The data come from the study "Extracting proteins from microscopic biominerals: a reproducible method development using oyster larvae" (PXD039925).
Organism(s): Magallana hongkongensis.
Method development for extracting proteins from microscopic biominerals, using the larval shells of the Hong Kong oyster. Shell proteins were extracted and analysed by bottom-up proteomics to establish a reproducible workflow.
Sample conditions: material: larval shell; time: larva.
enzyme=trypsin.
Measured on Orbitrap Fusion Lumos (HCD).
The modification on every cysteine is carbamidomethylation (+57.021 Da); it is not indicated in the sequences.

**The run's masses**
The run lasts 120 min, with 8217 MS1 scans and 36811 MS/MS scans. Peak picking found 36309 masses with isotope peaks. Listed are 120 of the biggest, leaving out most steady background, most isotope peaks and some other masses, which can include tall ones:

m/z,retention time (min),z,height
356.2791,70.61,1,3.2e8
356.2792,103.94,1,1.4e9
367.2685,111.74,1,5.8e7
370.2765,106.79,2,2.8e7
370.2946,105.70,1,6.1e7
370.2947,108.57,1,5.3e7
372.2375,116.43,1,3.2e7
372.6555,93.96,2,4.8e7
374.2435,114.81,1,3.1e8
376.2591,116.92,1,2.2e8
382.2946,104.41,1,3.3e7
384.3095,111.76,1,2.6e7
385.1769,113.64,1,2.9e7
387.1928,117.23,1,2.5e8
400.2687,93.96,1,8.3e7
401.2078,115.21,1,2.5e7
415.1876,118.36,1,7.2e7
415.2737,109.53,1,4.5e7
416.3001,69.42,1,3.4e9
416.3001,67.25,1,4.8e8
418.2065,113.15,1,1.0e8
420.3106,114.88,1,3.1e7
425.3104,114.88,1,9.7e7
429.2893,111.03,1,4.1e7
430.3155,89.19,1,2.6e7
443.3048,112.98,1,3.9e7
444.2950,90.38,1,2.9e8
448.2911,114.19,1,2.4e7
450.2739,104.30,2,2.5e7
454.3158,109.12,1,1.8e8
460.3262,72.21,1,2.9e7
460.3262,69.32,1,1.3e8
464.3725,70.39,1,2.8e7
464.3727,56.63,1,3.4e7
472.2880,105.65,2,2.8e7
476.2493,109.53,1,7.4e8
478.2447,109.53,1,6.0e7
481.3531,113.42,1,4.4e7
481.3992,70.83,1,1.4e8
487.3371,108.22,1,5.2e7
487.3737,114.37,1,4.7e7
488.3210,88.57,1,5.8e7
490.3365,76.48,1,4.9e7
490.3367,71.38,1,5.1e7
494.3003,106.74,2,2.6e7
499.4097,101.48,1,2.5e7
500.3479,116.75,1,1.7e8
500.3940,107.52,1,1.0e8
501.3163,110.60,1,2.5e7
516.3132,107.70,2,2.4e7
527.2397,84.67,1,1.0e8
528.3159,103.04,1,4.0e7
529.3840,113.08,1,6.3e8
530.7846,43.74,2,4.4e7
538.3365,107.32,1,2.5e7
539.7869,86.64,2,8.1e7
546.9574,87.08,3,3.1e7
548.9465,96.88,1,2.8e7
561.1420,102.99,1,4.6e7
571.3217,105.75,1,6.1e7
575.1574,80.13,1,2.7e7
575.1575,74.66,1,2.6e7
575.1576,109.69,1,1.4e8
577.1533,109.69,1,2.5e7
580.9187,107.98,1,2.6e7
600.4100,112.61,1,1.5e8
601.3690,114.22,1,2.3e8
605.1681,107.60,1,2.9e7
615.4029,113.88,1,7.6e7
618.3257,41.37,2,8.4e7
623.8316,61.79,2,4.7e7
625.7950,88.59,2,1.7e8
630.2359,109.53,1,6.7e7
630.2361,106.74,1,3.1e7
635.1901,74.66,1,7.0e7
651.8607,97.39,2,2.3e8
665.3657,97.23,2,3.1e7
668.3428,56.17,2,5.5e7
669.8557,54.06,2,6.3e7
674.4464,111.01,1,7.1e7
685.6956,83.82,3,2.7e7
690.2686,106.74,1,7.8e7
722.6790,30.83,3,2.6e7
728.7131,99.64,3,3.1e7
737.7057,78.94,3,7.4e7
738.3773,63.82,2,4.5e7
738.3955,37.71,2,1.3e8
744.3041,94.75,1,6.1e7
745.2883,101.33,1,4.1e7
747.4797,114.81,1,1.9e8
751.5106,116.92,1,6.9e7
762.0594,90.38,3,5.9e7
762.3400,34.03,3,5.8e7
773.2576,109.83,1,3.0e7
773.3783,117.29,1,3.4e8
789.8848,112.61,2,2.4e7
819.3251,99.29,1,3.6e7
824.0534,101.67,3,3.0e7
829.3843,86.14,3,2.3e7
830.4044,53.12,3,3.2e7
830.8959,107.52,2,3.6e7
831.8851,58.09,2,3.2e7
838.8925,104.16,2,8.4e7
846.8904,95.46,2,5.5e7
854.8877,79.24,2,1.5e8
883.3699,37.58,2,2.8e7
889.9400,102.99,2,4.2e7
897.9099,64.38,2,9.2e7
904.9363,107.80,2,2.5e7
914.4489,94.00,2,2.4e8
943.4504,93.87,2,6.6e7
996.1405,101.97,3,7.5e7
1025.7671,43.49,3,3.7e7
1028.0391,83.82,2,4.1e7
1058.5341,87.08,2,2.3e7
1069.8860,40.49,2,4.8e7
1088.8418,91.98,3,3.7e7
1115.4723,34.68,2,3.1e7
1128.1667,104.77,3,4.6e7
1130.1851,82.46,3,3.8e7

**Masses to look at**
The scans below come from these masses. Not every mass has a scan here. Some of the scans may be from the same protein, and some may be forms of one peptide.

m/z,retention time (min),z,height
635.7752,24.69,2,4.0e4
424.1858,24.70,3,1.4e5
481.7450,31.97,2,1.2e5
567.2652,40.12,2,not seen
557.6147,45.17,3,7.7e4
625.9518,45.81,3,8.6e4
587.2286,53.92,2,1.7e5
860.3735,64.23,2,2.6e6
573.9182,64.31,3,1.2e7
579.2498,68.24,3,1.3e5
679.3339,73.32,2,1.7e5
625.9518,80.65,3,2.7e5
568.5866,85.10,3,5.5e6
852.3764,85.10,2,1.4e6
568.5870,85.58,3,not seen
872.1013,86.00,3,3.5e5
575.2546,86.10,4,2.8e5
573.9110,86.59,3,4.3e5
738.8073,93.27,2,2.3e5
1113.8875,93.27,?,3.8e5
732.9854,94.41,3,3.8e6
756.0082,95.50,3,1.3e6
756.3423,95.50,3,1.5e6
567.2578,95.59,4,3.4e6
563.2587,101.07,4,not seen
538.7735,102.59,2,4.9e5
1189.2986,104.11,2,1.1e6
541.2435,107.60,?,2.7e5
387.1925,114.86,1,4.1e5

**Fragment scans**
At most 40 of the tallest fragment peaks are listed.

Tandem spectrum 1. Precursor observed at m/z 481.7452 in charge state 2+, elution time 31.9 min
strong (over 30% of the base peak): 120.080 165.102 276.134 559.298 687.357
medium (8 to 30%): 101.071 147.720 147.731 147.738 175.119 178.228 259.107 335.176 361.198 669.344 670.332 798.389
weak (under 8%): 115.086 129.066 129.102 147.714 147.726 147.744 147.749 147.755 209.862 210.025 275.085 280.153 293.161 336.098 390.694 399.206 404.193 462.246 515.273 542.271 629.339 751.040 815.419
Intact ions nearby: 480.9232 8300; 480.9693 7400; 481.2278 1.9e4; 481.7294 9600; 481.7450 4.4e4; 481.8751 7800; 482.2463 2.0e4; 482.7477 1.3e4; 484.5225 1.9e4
Candidates, best first:
  FQQPTWR (99%)
What each peak is:
101.07 imm Q
120.08 imm F
175.12 y(1)
259.11 b(2)-NH3
276.13 b(2)
280.15 y(4)^2
335.18 y(5)-H2O^2
361.20 y(2)
399.21 y(6)-H2O^2
404.19 b(3)
462.25 y(3)
542.27 y(4)-NH3
559.30 y(4)
669.34 y(5)-H2O
670.33 y(5)-NH3
687.36 y(5)
798.39 y(6)-NH3
815.42 y(6)

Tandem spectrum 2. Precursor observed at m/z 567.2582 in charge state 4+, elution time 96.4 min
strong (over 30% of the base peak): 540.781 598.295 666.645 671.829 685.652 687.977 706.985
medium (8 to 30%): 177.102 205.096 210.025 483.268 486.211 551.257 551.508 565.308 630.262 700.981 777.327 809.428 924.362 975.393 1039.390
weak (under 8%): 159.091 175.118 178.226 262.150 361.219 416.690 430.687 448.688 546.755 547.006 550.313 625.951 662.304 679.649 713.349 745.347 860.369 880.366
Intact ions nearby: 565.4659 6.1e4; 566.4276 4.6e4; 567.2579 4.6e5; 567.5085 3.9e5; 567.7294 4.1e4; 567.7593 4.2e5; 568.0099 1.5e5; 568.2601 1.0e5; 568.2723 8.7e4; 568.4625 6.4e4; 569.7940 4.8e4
Candidates, best first:
  FGWRDDM(ox)FDDRPFGFVSR (99%)
What each peak is:
159.09 imm W
175.12 y(1)
177.10 a(2)
205.10 b(2)
262.15 y(2)
361.22 y(3)
483.27 y(8)^2
540.78 y(9)^2
551.26 precursor-CH4SO^4
551.51 precursor-CH4SO^4 isotope
565.31 y(5)
598.30 y(10)^2
625.95 y(15)^3
662.30 b(5)
671.83 y(11)^2
687.98 y(16)^3
706.99 y(17)^3
713.35 y(12)-CH4SO^2
745.35 y(12)^2
777.33 b(6)
809.43 y(7)
860.37 y(14)^2
924.36 b(7)

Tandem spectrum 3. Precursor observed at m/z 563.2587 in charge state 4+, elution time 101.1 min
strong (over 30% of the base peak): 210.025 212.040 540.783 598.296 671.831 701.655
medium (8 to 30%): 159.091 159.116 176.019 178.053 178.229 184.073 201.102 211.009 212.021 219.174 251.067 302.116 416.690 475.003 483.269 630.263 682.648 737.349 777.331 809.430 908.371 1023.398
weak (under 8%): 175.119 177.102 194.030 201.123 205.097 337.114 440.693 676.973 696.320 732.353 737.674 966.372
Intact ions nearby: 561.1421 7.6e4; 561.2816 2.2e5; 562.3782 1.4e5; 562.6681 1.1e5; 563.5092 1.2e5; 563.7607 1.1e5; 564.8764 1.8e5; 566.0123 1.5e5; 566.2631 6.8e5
Compared with scan 2, the neutral mass is about 16.00 Da lighter. Shared peaks include scan 2's b(2), b(6), y(1), y(7), y(8)^2, y(9)^2, y(10)^2 and y(11)^2. Shifted by that mass, divided by the ion's charge: scan 2's b(7) to 908.37, y(12)^2 to 737.35, y(16)^3 to 682.65, y(17)^3 to 701.66.
Candidates, best first:
  FGWRDDMFDDRPFGFVSR (99%)
What each peak is:
159.09 imm W
175.12 y(1)
177.10 a(2)
205.10 b(2)
483.27 y(8)^2
540.78 y(9)^2
598.30 y(10)^2
671.83 y(11)^2
682.65 y(16)^3
701.66 y(17)^3
737.35 y(12)^2
777.33 b(6)
809.43 y(7)
908.37 b(7)

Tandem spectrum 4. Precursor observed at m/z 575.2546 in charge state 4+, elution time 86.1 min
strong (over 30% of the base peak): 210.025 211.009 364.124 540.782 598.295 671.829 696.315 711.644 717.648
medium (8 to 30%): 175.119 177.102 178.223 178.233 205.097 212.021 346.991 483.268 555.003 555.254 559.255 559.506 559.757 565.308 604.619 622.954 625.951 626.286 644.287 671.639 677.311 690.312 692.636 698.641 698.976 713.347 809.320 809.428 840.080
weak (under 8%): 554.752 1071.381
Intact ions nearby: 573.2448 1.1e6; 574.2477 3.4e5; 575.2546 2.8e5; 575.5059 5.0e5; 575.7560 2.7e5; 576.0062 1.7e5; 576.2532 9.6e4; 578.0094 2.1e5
Relative to scan 2, this peptide measures about 31.99 Da heavier. The peaks in common include that scan's y(1), y(5), y(7), y(8)^2, y(9)^2, y(10)^2, y(11)^2 and y(15)^3. Moved by the same mass, divided by the ion's charge: that scan's b(6) to 809.32, y(16)^3 to 698.64, y(17)^3 to 717.65.
Candidates, best first:
  FGW(diox)RDDM(ox)FDDRPFGFVSR (85%)
What each peak is:
175.12 y(1)
177.10 a(2)
205.10 b(2)
483.27 y(8)^2
540.78 y(9)^2
559.26 precursor-CH4SO^4
559.51 precursor-CH4SO^4 isotope
559.76 precursor-CH4SO^4 2nd isotope
565.31 y(5)
598.30 y(10)^2
625.95 y(15)^3
626.29 y(15)^3 isotope
671.83 y(11)^2
698.64 y(16)^3
698.98 y(16)^3 isotope
717.65 y(17)^3
809.32 b(6)
809.43 y(7)

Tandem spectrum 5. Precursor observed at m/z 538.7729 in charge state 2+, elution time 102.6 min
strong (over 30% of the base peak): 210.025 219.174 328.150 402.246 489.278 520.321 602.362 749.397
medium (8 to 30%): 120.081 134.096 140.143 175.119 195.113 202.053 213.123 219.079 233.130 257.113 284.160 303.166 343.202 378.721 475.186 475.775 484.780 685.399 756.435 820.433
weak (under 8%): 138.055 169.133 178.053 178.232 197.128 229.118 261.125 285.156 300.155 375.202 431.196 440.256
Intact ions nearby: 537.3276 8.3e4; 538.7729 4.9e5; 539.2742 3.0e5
Candidates, best first:
  (ac)-M(ox)ADVLSNLR (45%)
What each peak is:
175.12 y(1)
402.25 y(3)
475.19 b(4)
489.28 y(4)
602.36 y(5)

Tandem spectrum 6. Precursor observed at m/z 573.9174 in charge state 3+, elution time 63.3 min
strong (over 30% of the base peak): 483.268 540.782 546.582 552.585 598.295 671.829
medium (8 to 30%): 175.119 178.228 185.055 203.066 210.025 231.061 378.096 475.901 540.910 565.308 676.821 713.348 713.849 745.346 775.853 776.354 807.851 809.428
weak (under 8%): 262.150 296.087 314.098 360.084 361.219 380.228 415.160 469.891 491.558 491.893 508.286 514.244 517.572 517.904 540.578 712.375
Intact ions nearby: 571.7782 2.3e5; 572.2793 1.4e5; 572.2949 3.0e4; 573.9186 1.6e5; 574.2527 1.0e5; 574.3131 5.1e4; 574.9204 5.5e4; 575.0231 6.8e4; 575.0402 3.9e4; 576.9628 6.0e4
Compared with scan 2, the neutral mass is about 546.27 Da lighter. The peaks in common include that scan's y(3), y(5), y(7), y(8)^2, y(9)^2, y(10)^2, y(11)^2 and y(12)^2. Moved by the same mass: that scan's b(6) to 231.06 (b(2) here), b(7) to 378.10 (b(3) here).
Candidates, best first:
  DDM(ox)FDDRPFGFVSR (99%)
What each peak is:
175.12 y(1)
203.07 a(2)
231.06 b(2)
262.15 y(2)
314.10 b(3)-CH4SO
360.08 b(3)-H2O
361.22 y(3)
378.10 b(3)
483.27 y(8)^2
508.29 y(4)
540.78 y(9)^2
552.59 precursor-CH4SO^3
565.31 y(5)
598.30 y(10)^2
671.83 y(11)^2
712.38 y(6)
713.35 y(12)-CH4SO^2
713.85 y(12)-CH4SO^2 isotope
745.35 y(12)^2
809.43 y(7)

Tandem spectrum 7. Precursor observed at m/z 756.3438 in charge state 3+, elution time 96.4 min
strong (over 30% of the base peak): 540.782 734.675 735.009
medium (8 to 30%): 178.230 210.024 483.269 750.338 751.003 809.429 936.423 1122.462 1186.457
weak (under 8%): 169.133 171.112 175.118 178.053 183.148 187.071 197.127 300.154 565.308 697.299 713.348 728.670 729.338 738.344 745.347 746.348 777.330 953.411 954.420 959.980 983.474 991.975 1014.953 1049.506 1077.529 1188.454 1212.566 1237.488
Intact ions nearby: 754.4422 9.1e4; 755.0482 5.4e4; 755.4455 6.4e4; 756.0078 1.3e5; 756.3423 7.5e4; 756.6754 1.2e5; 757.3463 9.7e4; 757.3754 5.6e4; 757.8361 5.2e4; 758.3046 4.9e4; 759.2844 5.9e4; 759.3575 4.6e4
Candidates, best first:
  FGWRDDM(ox)FDDRPFGFVSR via the M+1 peak (90%)
What each peak is:
175.12 y(1)
483.27 y(8)^2
540.78 y(9)^2
565.31 y(5)
713.35 y(12)-CH4SO^2
734.68 precursor-CH4SO^3
735.01 precursor-CH4SO^3 isotope
745.35 y(12)^2
750.34 precursor-NH3^3
777.33 b(6)
809.43 y(7)
953.41 b(15)^2
1122.46 b(9)-CH4SO
1186.46 b(9)
1237.49 b(10)-CH4SO

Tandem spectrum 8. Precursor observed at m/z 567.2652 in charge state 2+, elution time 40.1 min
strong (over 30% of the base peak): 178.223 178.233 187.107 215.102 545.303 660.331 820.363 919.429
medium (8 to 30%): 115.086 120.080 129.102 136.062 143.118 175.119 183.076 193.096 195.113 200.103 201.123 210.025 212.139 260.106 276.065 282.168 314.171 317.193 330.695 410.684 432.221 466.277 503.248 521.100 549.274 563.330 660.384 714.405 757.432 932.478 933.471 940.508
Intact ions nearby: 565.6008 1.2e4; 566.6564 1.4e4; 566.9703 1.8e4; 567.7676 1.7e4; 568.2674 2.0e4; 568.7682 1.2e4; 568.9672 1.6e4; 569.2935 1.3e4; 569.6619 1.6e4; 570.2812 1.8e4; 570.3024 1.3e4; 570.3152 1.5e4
Candidates, best first:
  DVVCDLDAAR (99%)
What each peak is:
175.12 y(1)
187.11 a(2)
215.10 b(2)
260.11 internal-VC
276.07 internal-CD
314.17 b(3)
317.19 y(3)
410.68 y(7)^2
432.22 y(4)
545.30 y(5)
660.33 y(6)
820.36 y(7)
919.43 y(8)

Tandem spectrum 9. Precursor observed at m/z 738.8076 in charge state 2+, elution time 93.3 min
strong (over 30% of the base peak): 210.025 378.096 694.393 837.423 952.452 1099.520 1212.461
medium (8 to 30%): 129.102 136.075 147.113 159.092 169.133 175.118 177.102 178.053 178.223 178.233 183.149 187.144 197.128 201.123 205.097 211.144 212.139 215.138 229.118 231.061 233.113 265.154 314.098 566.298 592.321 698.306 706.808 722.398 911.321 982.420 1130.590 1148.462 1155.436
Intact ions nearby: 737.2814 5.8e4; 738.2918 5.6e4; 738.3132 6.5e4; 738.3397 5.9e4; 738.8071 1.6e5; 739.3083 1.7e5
Against scan 6, the neutral mass is about 243.13 Da lighter. Shared peaks include scan 6's b(2) and b(3). Shifted by that mass: that scan's y(4) to 265.15 (y(2) here), y(7) to 566.30 (y(5) here).
Candidates, best first:
  DDM(ox)FDDRPFGFV (99%)
What each peak is:
231.06 b(2)
265.15 y(2)
314.10 b(3)-CH4SO
378.10 b(3)
566.30 y(5)
706.81 precursor-CH4SO^2
722.40 y(6)
837.42 y(7)
911.32 b(7)
952.45 y(8)
1099.52 y(9)
1148.46 b(10)-CH4SO
1155.44 b(9)
1212.46 b(10)

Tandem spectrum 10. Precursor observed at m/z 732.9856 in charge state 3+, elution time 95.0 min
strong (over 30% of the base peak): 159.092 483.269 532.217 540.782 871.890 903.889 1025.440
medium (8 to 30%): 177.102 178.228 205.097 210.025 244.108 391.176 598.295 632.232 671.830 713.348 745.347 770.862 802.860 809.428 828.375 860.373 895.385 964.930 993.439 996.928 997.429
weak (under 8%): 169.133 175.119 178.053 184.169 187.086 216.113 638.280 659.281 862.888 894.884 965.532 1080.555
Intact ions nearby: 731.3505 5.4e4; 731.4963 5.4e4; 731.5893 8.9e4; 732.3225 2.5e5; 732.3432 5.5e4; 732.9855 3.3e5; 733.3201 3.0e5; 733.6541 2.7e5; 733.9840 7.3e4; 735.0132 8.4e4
Relative to scan 6, this peptide measures about 477.20 Da heavier. The peaks in common include scan 6's y(1), y(7), y(8)^2, y(9)^2, y(10)^2, y(11)^2 and y(12)^2.
Candidates, best first:
  FGWSDDM(ox)FDDRPFGFVSR (75%)
What each peak is:
159.09 imm W
175.12 y(1)
177.10 a(2)
187.09 b(2)-H2O
205.10 b(2)
216.11 internal-GW-CO
244.11 internal-GW
391.18 b(3)
483.27 y(8)^2
540.78 y(9)^2
598.30 y(10)^2
671.83 y(11)^2
713.35 y(12)-CH4SO^2
745.35 y(12)^2
770.86 y(13)-CH4SO^2
802.86 y(13)^2
809.43 y(7)
828.38 y(14)-CH4SO^2
860.37 y(14)^2
871.89 y(15)-CH4SO^2
894.88 y(15)-H2O^2
895.39 y(15)-NH3^2
903.89 y(15)^2
964.93 y(16)-CH4SO^2
965.53 y(8)
993.44 y(17)-CH4SO^2
996.93 y(16)^2
997.43 y(16)^2 isotope
1025.44 y(17)^2
1080.56 y(9)

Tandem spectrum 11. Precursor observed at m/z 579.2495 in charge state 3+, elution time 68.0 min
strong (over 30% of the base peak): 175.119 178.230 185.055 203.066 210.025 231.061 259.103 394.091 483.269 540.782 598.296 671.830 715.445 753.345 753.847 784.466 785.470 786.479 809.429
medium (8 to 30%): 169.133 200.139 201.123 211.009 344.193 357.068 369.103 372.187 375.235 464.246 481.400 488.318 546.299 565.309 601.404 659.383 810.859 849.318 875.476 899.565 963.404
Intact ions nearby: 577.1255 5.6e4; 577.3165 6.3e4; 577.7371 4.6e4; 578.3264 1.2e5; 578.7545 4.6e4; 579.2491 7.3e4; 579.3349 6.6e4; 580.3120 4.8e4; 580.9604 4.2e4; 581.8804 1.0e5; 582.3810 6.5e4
Compared with scan 6, the neutral mass is about 16.00 Da heavier. The peaks in common include that scan's b(2), y(1), y(5), y(7), y(8)^2, y(9)^2, y(10)^2 and y(11)^2. Moved by the same mass, divided by the ion's charge: scan 6's b(3) to 394.09, y(12)^2 to 753.35.
Candidates, best first:
  DDM(diox)FDDRPFGFVSR (90%)
What each peak is:
175.12 y(1)
203.07 a(2)
231.06 b(2)
344.19 y(3)-NH3
394.09 b(3)
483.27 y(8)^2
540.78 y(9)^2
565.31 y(5)
598.30 y(10)^2
671.83 y(11)^2
753.35 y(12)^2
753.85 y(12)^2 isotope
809.43 y(7)
810.86 y(13)^2

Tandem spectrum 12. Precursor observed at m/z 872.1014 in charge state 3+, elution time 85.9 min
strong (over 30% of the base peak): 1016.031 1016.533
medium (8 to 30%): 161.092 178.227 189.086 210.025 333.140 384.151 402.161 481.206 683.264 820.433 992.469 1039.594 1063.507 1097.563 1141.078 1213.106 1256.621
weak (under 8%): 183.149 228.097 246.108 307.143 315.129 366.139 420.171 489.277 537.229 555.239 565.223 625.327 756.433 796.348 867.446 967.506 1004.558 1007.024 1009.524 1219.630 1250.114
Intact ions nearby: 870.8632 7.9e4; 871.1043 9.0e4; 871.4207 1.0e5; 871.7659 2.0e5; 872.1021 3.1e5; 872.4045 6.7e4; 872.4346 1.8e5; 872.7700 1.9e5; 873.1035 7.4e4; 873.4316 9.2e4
Candidates, best first: unknown

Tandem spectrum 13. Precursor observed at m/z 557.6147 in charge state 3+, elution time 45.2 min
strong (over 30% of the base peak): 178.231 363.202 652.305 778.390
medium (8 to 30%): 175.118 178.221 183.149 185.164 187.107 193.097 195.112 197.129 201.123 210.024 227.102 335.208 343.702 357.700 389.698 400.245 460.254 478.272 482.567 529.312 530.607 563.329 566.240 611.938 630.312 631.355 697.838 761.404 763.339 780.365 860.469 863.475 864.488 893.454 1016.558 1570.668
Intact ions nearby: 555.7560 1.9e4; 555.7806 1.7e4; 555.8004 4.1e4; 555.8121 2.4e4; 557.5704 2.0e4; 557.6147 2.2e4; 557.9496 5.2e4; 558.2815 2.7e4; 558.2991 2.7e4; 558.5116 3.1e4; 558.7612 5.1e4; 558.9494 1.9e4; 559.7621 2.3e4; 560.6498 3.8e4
Candidates, best first:
  VIRDFM(ox)IQGGDFTR (90%)
What each peak is:
175.12 y(1)
185.16 a(2)
389.70 b(6)^2
566.24 internal-RDFM(ox)
631.36 b(5)
652.31 y(6)
763.34 y(7)-NH3
778.39 b(6)
780.37 y(7)
893.45 y(8)

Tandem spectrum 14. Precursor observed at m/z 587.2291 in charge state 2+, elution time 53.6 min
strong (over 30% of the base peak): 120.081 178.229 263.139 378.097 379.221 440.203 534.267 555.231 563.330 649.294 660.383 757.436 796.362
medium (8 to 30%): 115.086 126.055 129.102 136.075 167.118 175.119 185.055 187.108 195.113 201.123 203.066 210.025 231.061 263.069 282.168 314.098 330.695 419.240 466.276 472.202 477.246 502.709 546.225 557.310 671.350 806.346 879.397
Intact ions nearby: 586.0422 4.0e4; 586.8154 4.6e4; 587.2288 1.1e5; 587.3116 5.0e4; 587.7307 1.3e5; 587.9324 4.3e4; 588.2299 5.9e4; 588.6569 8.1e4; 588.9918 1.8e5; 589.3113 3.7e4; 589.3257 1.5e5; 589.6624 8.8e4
Against scan 9, this peptide measures about 303.16 Da lighter. The peaks in common include that scan's b(2) and b(3). Shifted by that mass: that scan's y(5) to 263.14 (y(2) here), y(6) to 419.24 (y(3) here), y(7) to 534.27 (y(4) here), y(8) to 649.29 (y(5) here), y(9) to 796.36 (y(6) here).
Candidates, best first:
  DDM(ox)FDDRPF (99%)
What each peak is:
120.08 imm F
203.07 a(2)
231.06 b(2)
263.07 internal-DM(ox)
263.14 y(2)
314.10 b(3)-CH4SO
378.10 b(3)
419.24 y(3)
440.20 y(7)-CH4SO^2
472.20 y(7)^2
534.27 y(4)
555.23 precursor-CH4SO^2
649.29 y(5)
796.36 y(6)
879.40 y(7)-CH4SO

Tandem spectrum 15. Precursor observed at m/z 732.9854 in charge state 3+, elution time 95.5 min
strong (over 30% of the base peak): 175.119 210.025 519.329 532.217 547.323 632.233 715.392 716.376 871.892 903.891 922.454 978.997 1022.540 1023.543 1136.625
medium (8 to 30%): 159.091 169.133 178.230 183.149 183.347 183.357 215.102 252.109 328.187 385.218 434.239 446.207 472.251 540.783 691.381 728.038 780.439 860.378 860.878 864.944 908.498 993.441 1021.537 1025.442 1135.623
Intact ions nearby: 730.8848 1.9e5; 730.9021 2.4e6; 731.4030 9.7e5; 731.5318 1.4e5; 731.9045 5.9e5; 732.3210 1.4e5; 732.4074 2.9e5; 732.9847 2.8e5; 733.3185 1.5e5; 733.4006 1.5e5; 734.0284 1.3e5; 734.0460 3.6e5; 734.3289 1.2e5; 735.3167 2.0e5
Candidates, best first:
  FGWSDDM(ox)FDDRPFGFVSR (40%)
What each peak is:
159.09 imm W
175.12 y(1)
540.78 y(9)^2
860.38 y(14)^2
860.88 y(14)^2 isotope
871.89 y(15)-CH4SO^2
903.89 y(15)^2
993.44 y(17)-CH4SO^2
1025.44 y(17)^2

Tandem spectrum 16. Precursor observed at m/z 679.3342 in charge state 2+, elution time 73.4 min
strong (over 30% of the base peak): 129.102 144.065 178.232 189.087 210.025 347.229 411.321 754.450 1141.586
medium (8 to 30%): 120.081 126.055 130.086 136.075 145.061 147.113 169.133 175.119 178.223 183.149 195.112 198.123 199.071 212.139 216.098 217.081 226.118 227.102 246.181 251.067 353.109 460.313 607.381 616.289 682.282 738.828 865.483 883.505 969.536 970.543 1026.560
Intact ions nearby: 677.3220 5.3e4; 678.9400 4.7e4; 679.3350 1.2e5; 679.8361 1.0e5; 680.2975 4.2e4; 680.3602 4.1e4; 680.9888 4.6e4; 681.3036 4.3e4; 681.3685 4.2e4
Candidates, best first:
  DTN(deam)GSQFFITVK (99%)
What each peak is:
120.08 imm F
129.10 y(1)-H2O
130.09 y(1)-NH3
145.06 internal-GS
147.11 y(1)
189.09 a(2)
199.07 b(2)-H2O
216.10 internal-SQ
217.08 b(2)
246.18 y(2)
347.23 y(3)
460.31 y(4)
607.38 y(5)
754.45 y(6)
865.48 y(7)-NH3
969.54 y(8)
970.54 y(8) isotope
1026.56 y(9)
1141.59 y(10)

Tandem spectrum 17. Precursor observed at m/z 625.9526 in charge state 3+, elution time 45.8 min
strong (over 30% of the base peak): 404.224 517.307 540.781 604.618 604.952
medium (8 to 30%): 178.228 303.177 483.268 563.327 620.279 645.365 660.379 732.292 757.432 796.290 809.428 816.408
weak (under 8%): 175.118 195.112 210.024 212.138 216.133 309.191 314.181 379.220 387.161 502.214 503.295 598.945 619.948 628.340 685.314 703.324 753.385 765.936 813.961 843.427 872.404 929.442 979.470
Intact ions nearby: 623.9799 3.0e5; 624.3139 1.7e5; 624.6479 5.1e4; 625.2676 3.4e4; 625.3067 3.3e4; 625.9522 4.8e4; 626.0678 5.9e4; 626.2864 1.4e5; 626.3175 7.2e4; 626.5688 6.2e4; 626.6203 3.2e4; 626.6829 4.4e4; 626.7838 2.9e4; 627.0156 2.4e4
Against scan 6, this peptide measures about 156.11 Da heavier. The peaks in common include that scan's y(1), y(7), y(8)^2 and y(9)^2. Shifted by that mass: that scan's b(2) to 387.16 (b(3) here).
Candidates, best first:
  RDDM(ox)FDDRPFGFVSR (85%)
What each peak is:
175.12 y(1)
387.16 b(3)
483.27 y(8)^2
540.78 y(9)^2
604.62 precursor-CH4SO^3
604.95 precursor-CH4SO^3 isotope
619.95 precursor-H2O^3
620.28 precursor-NH3^3
732.29 b(6)-CH4SO
796.29 b(6)
809.43 y(7)

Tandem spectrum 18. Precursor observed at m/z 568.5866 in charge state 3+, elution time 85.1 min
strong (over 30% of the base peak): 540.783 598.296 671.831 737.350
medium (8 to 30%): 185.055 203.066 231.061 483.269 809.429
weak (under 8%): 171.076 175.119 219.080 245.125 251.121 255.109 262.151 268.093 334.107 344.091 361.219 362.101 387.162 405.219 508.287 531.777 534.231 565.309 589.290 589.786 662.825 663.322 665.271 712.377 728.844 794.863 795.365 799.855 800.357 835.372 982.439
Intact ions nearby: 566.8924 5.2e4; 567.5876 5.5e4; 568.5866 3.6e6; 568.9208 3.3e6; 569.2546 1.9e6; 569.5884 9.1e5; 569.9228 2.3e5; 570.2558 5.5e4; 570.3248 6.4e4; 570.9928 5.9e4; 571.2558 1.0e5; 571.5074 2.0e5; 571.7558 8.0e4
Relative to scan 6, this peptide measures about 15.99 Da lighter. The peaks in common include that scan's y(4), y(5), y(6), y(7), y(8)^2, y(9)^2, y(10)^2 and y(11)^2. Shifted by that mass, divided by the ion's charge: scan 6's b(3) to 362.10, y(12)^2 to 737.35.
Candidates, best first:
  DDMFDDRPFGFVSR (99%)
What each peak is:
175.12 y(1)
203.07 a(2)
231.06 b(2)
245.13 y(2)-NH3
262.15 y(2)
334.11 a(3)
344.09 b(3)-H2O
361.22 y(3)
362.10 b(3)
387.16 internal-DDR
405.22 y(7)^2
483.27 y(8)^2
508.29 y(4)
531.78 y(9)-H2O^2
534.23 internal-FDDR
540.78 y(9)^2
565.31 y(5)
589.29 y(10)-H2O^2
589.79 y(10)-NH3^2
598.30 y(10)^2
662.83 y(11)-H2O^2
663.32 y(11)-NH3^2
671.83 y(11)^2
712.38 y(6)
728.84 y(12)-NH3^2
737.35 y(12)^2
794.86 y(13)^2
795.37 y(13)^2 isotope
809.43 y(7)

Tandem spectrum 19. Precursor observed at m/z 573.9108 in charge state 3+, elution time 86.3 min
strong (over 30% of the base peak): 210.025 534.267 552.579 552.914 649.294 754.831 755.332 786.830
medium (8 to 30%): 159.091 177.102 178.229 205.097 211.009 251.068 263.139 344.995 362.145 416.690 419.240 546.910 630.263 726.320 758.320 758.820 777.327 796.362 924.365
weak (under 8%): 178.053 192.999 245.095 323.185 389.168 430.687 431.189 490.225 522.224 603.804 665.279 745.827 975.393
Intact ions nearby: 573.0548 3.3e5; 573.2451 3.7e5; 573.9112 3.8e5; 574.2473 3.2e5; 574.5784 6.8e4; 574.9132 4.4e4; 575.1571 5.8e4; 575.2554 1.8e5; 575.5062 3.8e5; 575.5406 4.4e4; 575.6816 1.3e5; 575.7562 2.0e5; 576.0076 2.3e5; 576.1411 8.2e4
Relative to scan 14, the neutral mass is about 546.27 Da heavier. Shared peaks include that scan's y(2), y(3), y(4), y(5) and y(6). Shifted by that mass: scan 14's b(2) to 777.33 (b(6) here), b(3) to 924.37 (b(7) here).
Candidates, best first:
  FGWRDDM(ox)FDDRPF (99%)
What each peak is:
159.09 imm W
177.10 a(2)
205.10 b(2)
263.14 y(2)
389.17 b(6)^2
419.24 y(3)
534.27 y(4)
552.58 precursor-CH4SO^3
552.91 precursor-CH4SO^3 isotope
649.29 y(5)
665.28 y(10)^2
726.32 y(11)-CH4SO^2
754.83 y(12)-CH4SO^2
755.33 y(12)-CH4SO^2 isotope
758.32 y(11)^2
758.82 y(11)^2 isotope
777.33 b(6)
786.83 y(12)^2
796.36 y(6)
924.37 b(7)

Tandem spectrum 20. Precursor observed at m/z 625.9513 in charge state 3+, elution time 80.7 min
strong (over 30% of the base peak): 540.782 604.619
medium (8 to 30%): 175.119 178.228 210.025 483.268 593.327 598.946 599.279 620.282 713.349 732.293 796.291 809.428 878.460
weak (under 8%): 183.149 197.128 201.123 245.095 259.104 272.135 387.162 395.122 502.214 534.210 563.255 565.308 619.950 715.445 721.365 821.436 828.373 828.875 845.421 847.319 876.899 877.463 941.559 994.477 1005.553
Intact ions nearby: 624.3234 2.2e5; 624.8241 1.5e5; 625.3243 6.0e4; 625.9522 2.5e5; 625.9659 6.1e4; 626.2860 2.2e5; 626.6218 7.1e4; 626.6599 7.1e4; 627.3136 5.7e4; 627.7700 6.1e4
The same precursor as scan 17, but 35 min later. Recurring here: scan 17's b(3), b(6), y(1), y(7), y(8)^2 and y(9)^2.
Candidates, best first:
  RDDM(ox)FDDRPFGFVSR (99%)
What each peak is:
175.12 y(1)
272.14 b(2)
387.16 b(3)
483.27 y(8)^2
534.21 b(8)^2
540.78 y(9)^2
565.31 y(5)
604.62 precursor-CH4SO^3
619.95 precursor-H2O^3
620.28 precursor-NH3^3
732.29 b(6)-CH4SO
796.29 b(6)
809.43 y(7)
847.32 b(7)-CH4SO

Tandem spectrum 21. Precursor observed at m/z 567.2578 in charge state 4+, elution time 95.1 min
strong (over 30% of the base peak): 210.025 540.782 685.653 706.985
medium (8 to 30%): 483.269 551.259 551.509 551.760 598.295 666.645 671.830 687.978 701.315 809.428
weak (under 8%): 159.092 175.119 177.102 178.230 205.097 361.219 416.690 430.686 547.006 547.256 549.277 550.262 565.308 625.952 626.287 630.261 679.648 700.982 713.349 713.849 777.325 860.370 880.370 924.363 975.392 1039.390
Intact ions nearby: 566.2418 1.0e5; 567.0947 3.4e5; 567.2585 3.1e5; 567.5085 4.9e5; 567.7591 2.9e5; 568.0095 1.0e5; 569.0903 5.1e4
Same precursor as scan 2. Shared peaks include that scan's y(8)^2, y(9)^2, y(10)^2, y(11)^2, y(14)^2, y(15)^3, y(16)^3 and y(17)^3.
Candidates, best first:
  FGWRDDM(ox)FDDRPFGFVSR (99%)
What each peak is:
159.09 imm W
175.12 y(1)
177.10 a(2)
205.10 b(2)
361.22 y(3)
483.27 y(8)^2
540.78 y(9)^2
551.26 precursor-CH4SO^4
551.51 precursor-CH4SO^4 isotope
551.76 precursor-CH4SO^4 2nd isotope
565.31 y(5)
598.30 y(10)^2
625.95 y(15)^3
626.29 y(15)^3 isotope
671.83 y(11)^2
687.98 y(16)^3
706.99 y(17)^3
777.33 b(6)
809.43 y(7)
860.37 y(14)^2
924.36 b(7)

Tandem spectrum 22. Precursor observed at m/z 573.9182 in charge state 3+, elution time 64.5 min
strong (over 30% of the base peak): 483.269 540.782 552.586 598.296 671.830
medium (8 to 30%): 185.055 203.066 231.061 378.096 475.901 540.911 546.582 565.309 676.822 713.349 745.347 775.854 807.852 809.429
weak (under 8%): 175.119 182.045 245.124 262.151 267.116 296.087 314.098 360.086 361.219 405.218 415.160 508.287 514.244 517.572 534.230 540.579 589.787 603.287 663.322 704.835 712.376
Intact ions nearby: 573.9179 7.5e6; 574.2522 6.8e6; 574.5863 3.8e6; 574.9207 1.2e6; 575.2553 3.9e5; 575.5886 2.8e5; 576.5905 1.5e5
Same precursor as scan 6. The peaks in common include scan 6's y(5), y(6), y(7), y(8)^2, y(9)^2, y(10)^2, y(11)^2 and y(12)^2.
Candidates, best first:
  DDM(ox)FDDRPFGFVSR (99%)
What each peak is:
175.12 y(1)
203.07 a(2)
231.06 b(2)
245.12 y(2)-NH3
262.15 y(2)
314.10 b(3)-CH4SO
360.09 b(3)-H2O
361.22 y(3)
378.10 b(3)
405.22 y(7)^2
483.27 y(8)^2
508.29 y(4)
534.23 internal-FDDR
540.78 y(9)^2
552.59 precursor-CH4SO^3
565.31 y(5)
589.79 y(10)-NH3^2
598.30 y(10)^2
663.32 y(11)-NH3^2
671.83 y(11)^2
712.38 y(6)
713.35 y(12)-CH4SO^2
745.35 y(12)^2
809.43 y(7)

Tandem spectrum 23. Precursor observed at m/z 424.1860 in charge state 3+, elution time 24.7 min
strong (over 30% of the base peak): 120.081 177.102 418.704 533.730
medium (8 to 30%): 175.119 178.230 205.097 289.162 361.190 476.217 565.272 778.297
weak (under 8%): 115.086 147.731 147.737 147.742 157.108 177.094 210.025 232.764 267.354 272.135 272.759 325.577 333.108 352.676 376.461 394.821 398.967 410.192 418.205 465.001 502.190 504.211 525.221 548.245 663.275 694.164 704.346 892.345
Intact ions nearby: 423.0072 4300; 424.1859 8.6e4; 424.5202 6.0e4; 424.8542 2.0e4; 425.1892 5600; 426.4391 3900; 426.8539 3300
Candidates, best first:
  GFDDDRFENR (99%)
What each peak is:
120.08 imm F
157.11 y(1)-H2O
175.12 y(1)
177.10 a(2)
205.10 b(2)
272.14 y(2)-NH3
289.16 y(2)
352.68 y(5)-NH3^2
361.19 y(5)^2
410.19 y(6)-NH3^2
418.21 y(3)
418.70 y(6)^2
476.22 y(7)^2
502.19 internal-DDDR
525.22 y(8)-NH3^2
533.73 y(8)^2
548.25 y(4)-NH3
565.27 y(4)
704.35 y(5)-NH3

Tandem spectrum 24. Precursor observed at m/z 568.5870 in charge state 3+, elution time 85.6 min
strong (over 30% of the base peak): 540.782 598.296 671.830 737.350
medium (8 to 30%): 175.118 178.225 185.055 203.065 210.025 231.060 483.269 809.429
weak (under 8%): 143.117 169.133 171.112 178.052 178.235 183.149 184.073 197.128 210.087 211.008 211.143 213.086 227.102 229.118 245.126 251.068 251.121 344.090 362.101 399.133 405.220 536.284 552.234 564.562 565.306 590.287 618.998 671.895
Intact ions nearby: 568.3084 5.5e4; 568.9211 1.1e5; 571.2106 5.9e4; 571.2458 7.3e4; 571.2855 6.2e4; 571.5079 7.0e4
Same precursor as scan 18. Shared peaks include scan 18's y(5), y(7), y(7)^2, y(8)^2, y(9)^2, y(10)^2, y(11)^2 and y(12)^2.
Candidates, best first:
  DDMFDDRPFGFVSR (99%)
What each peak is:
175.12 y(1)
203.07 a(2)
231.06 b(2)
245.13 y(2)-NH3
344.09 b(3)-H2O
362.10 b(3)
405.22 y(7)^2
483.27 y(8)^2
540.78 y(9)^2
565.31 y(5)
598.30 y(10)^2
671.83 y(11)^2
737.35 y(12)^2
809.43 y(7)

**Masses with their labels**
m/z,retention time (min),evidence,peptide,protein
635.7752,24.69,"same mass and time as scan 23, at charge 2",GFDDDRFENR,Uncharacterized protein (A0A8W8MB13)
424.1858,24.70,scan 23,GFDDDRFENR,Uncharacterized protein (A0A8W8MB13)
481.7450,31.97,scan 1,FQQPTWR,Uncharacterized protein (A0A8W8MB13)
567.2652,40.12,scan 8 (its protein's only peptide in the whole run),DVVCDLDAAR,Chitotriosidase-1 (A0A8W8M3I6) (rests on one peptide)
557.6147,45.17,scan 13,VIRDFM(ox)IQGGDFTR,Peptidyl-prolyl cis-trans isomerase (A0A8W8HZN8)
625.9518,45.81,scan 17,RDDM(ox)FDDRPFGFVSR,Uncharacterized protein (A0A8W8MB13)
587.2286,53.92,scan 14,DDM(ox)FDDRPF,Uncharacterized protein (A0A8W8MB13)
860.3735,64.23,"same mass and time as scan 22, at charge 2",DDM(ox)FDDRPFGFVSR,Uncharacterized protein (A0A8W8MB13)
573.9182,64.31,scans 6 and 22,DDM(ox)FDDRPFGFVSR,Uncharacterized protein (A0A8W8MB13)
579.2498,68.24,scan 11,DDM(diox)FDDRPFGFVSR,Uncharacterized protein (A0A8W8MB13)
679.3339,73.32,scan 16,DTN(deam)GSQFFITVK,Peptidyl-prolyl cis-trans isomerase (A0A8W8HZN8)
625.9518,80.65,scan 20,RDDM(ox)FDDRPFGFVSR,Uncharacterized protein (A0A8W8MB13)
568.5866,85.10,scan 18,DDMFDDRPFGFVSR,Uncharacterized protein (A0A8W8MB13)
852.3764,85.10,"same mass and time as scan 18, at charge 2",DDMFDDRPFGFVSR,Uncharacterized protein (A0A8W8MB13)
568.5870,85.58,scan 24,DDMFDDRPFGFVSR,Uncharacterized protein (A0A8W8MB13)
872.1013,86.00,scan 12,unknown,-
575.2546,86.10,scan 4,FGW(diox)RDDM(ox)FDDRPFGFVSR,Uncharacterized protein (A0A8W8MB13)
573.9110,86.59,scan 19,FGWRDDM(ox)FDDRPF,Uncharacterized protein (A0A8W8MB13)
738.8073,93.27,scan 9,DDM(ox)FDDRPFGFV,Uncharacterized protein (A0A8W8MB13)
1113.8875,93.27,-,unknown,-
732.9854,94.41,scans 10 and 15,FGWSDDM(ox)FDDRPFGFVSR (uncertain),-
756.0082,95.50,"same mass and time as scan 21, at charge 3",FGWRDDM(ox)FDDRPFGFVSR,Uncharacterized protein (A0A8W8MB13)
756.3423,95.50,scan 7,FGWRDDM(ox)FDDRPFGFVSR via the M+1 peak,Uncharacterized protein (A0A8W8MB13)
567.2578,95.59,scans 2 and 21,FGWRDDM(ox)FDDRPFGFVSR,Uncharacterized protein (A0A8W8MB13)
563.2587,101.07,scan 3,FGWRDDMFDDRPFGFVSR,Uncharacterized protein (A0A8W8MB13)
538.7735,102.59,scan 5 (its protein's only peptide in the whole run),(ac)-M(ox)ADVLSNLR (only a guess),"Parafibromin (K1PDZ9), if the peptide is right (rests on one peptide)"
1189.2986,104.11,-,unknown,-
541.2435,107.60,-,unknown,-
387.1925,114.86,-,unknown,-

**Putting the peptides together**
- Scans 1, 2, 3, 4, 6, 7, 9, 11, 14, 17, 18, 19, 20, 21, 22, 23 and 24: 8 peptides of Uncharacterized protein (A0A8W8MB13, Magallana gigas). These scans cover residues 21-48 and 50-56 of its 94 residues.
- Scans 13 and 16: 2 peptides of Peptidyl-prolyl cis-trans isomerase (A0A8W8HZN8, Magallana gigas). These scans cover residues 86-99 and 136-147 of its 209 residues.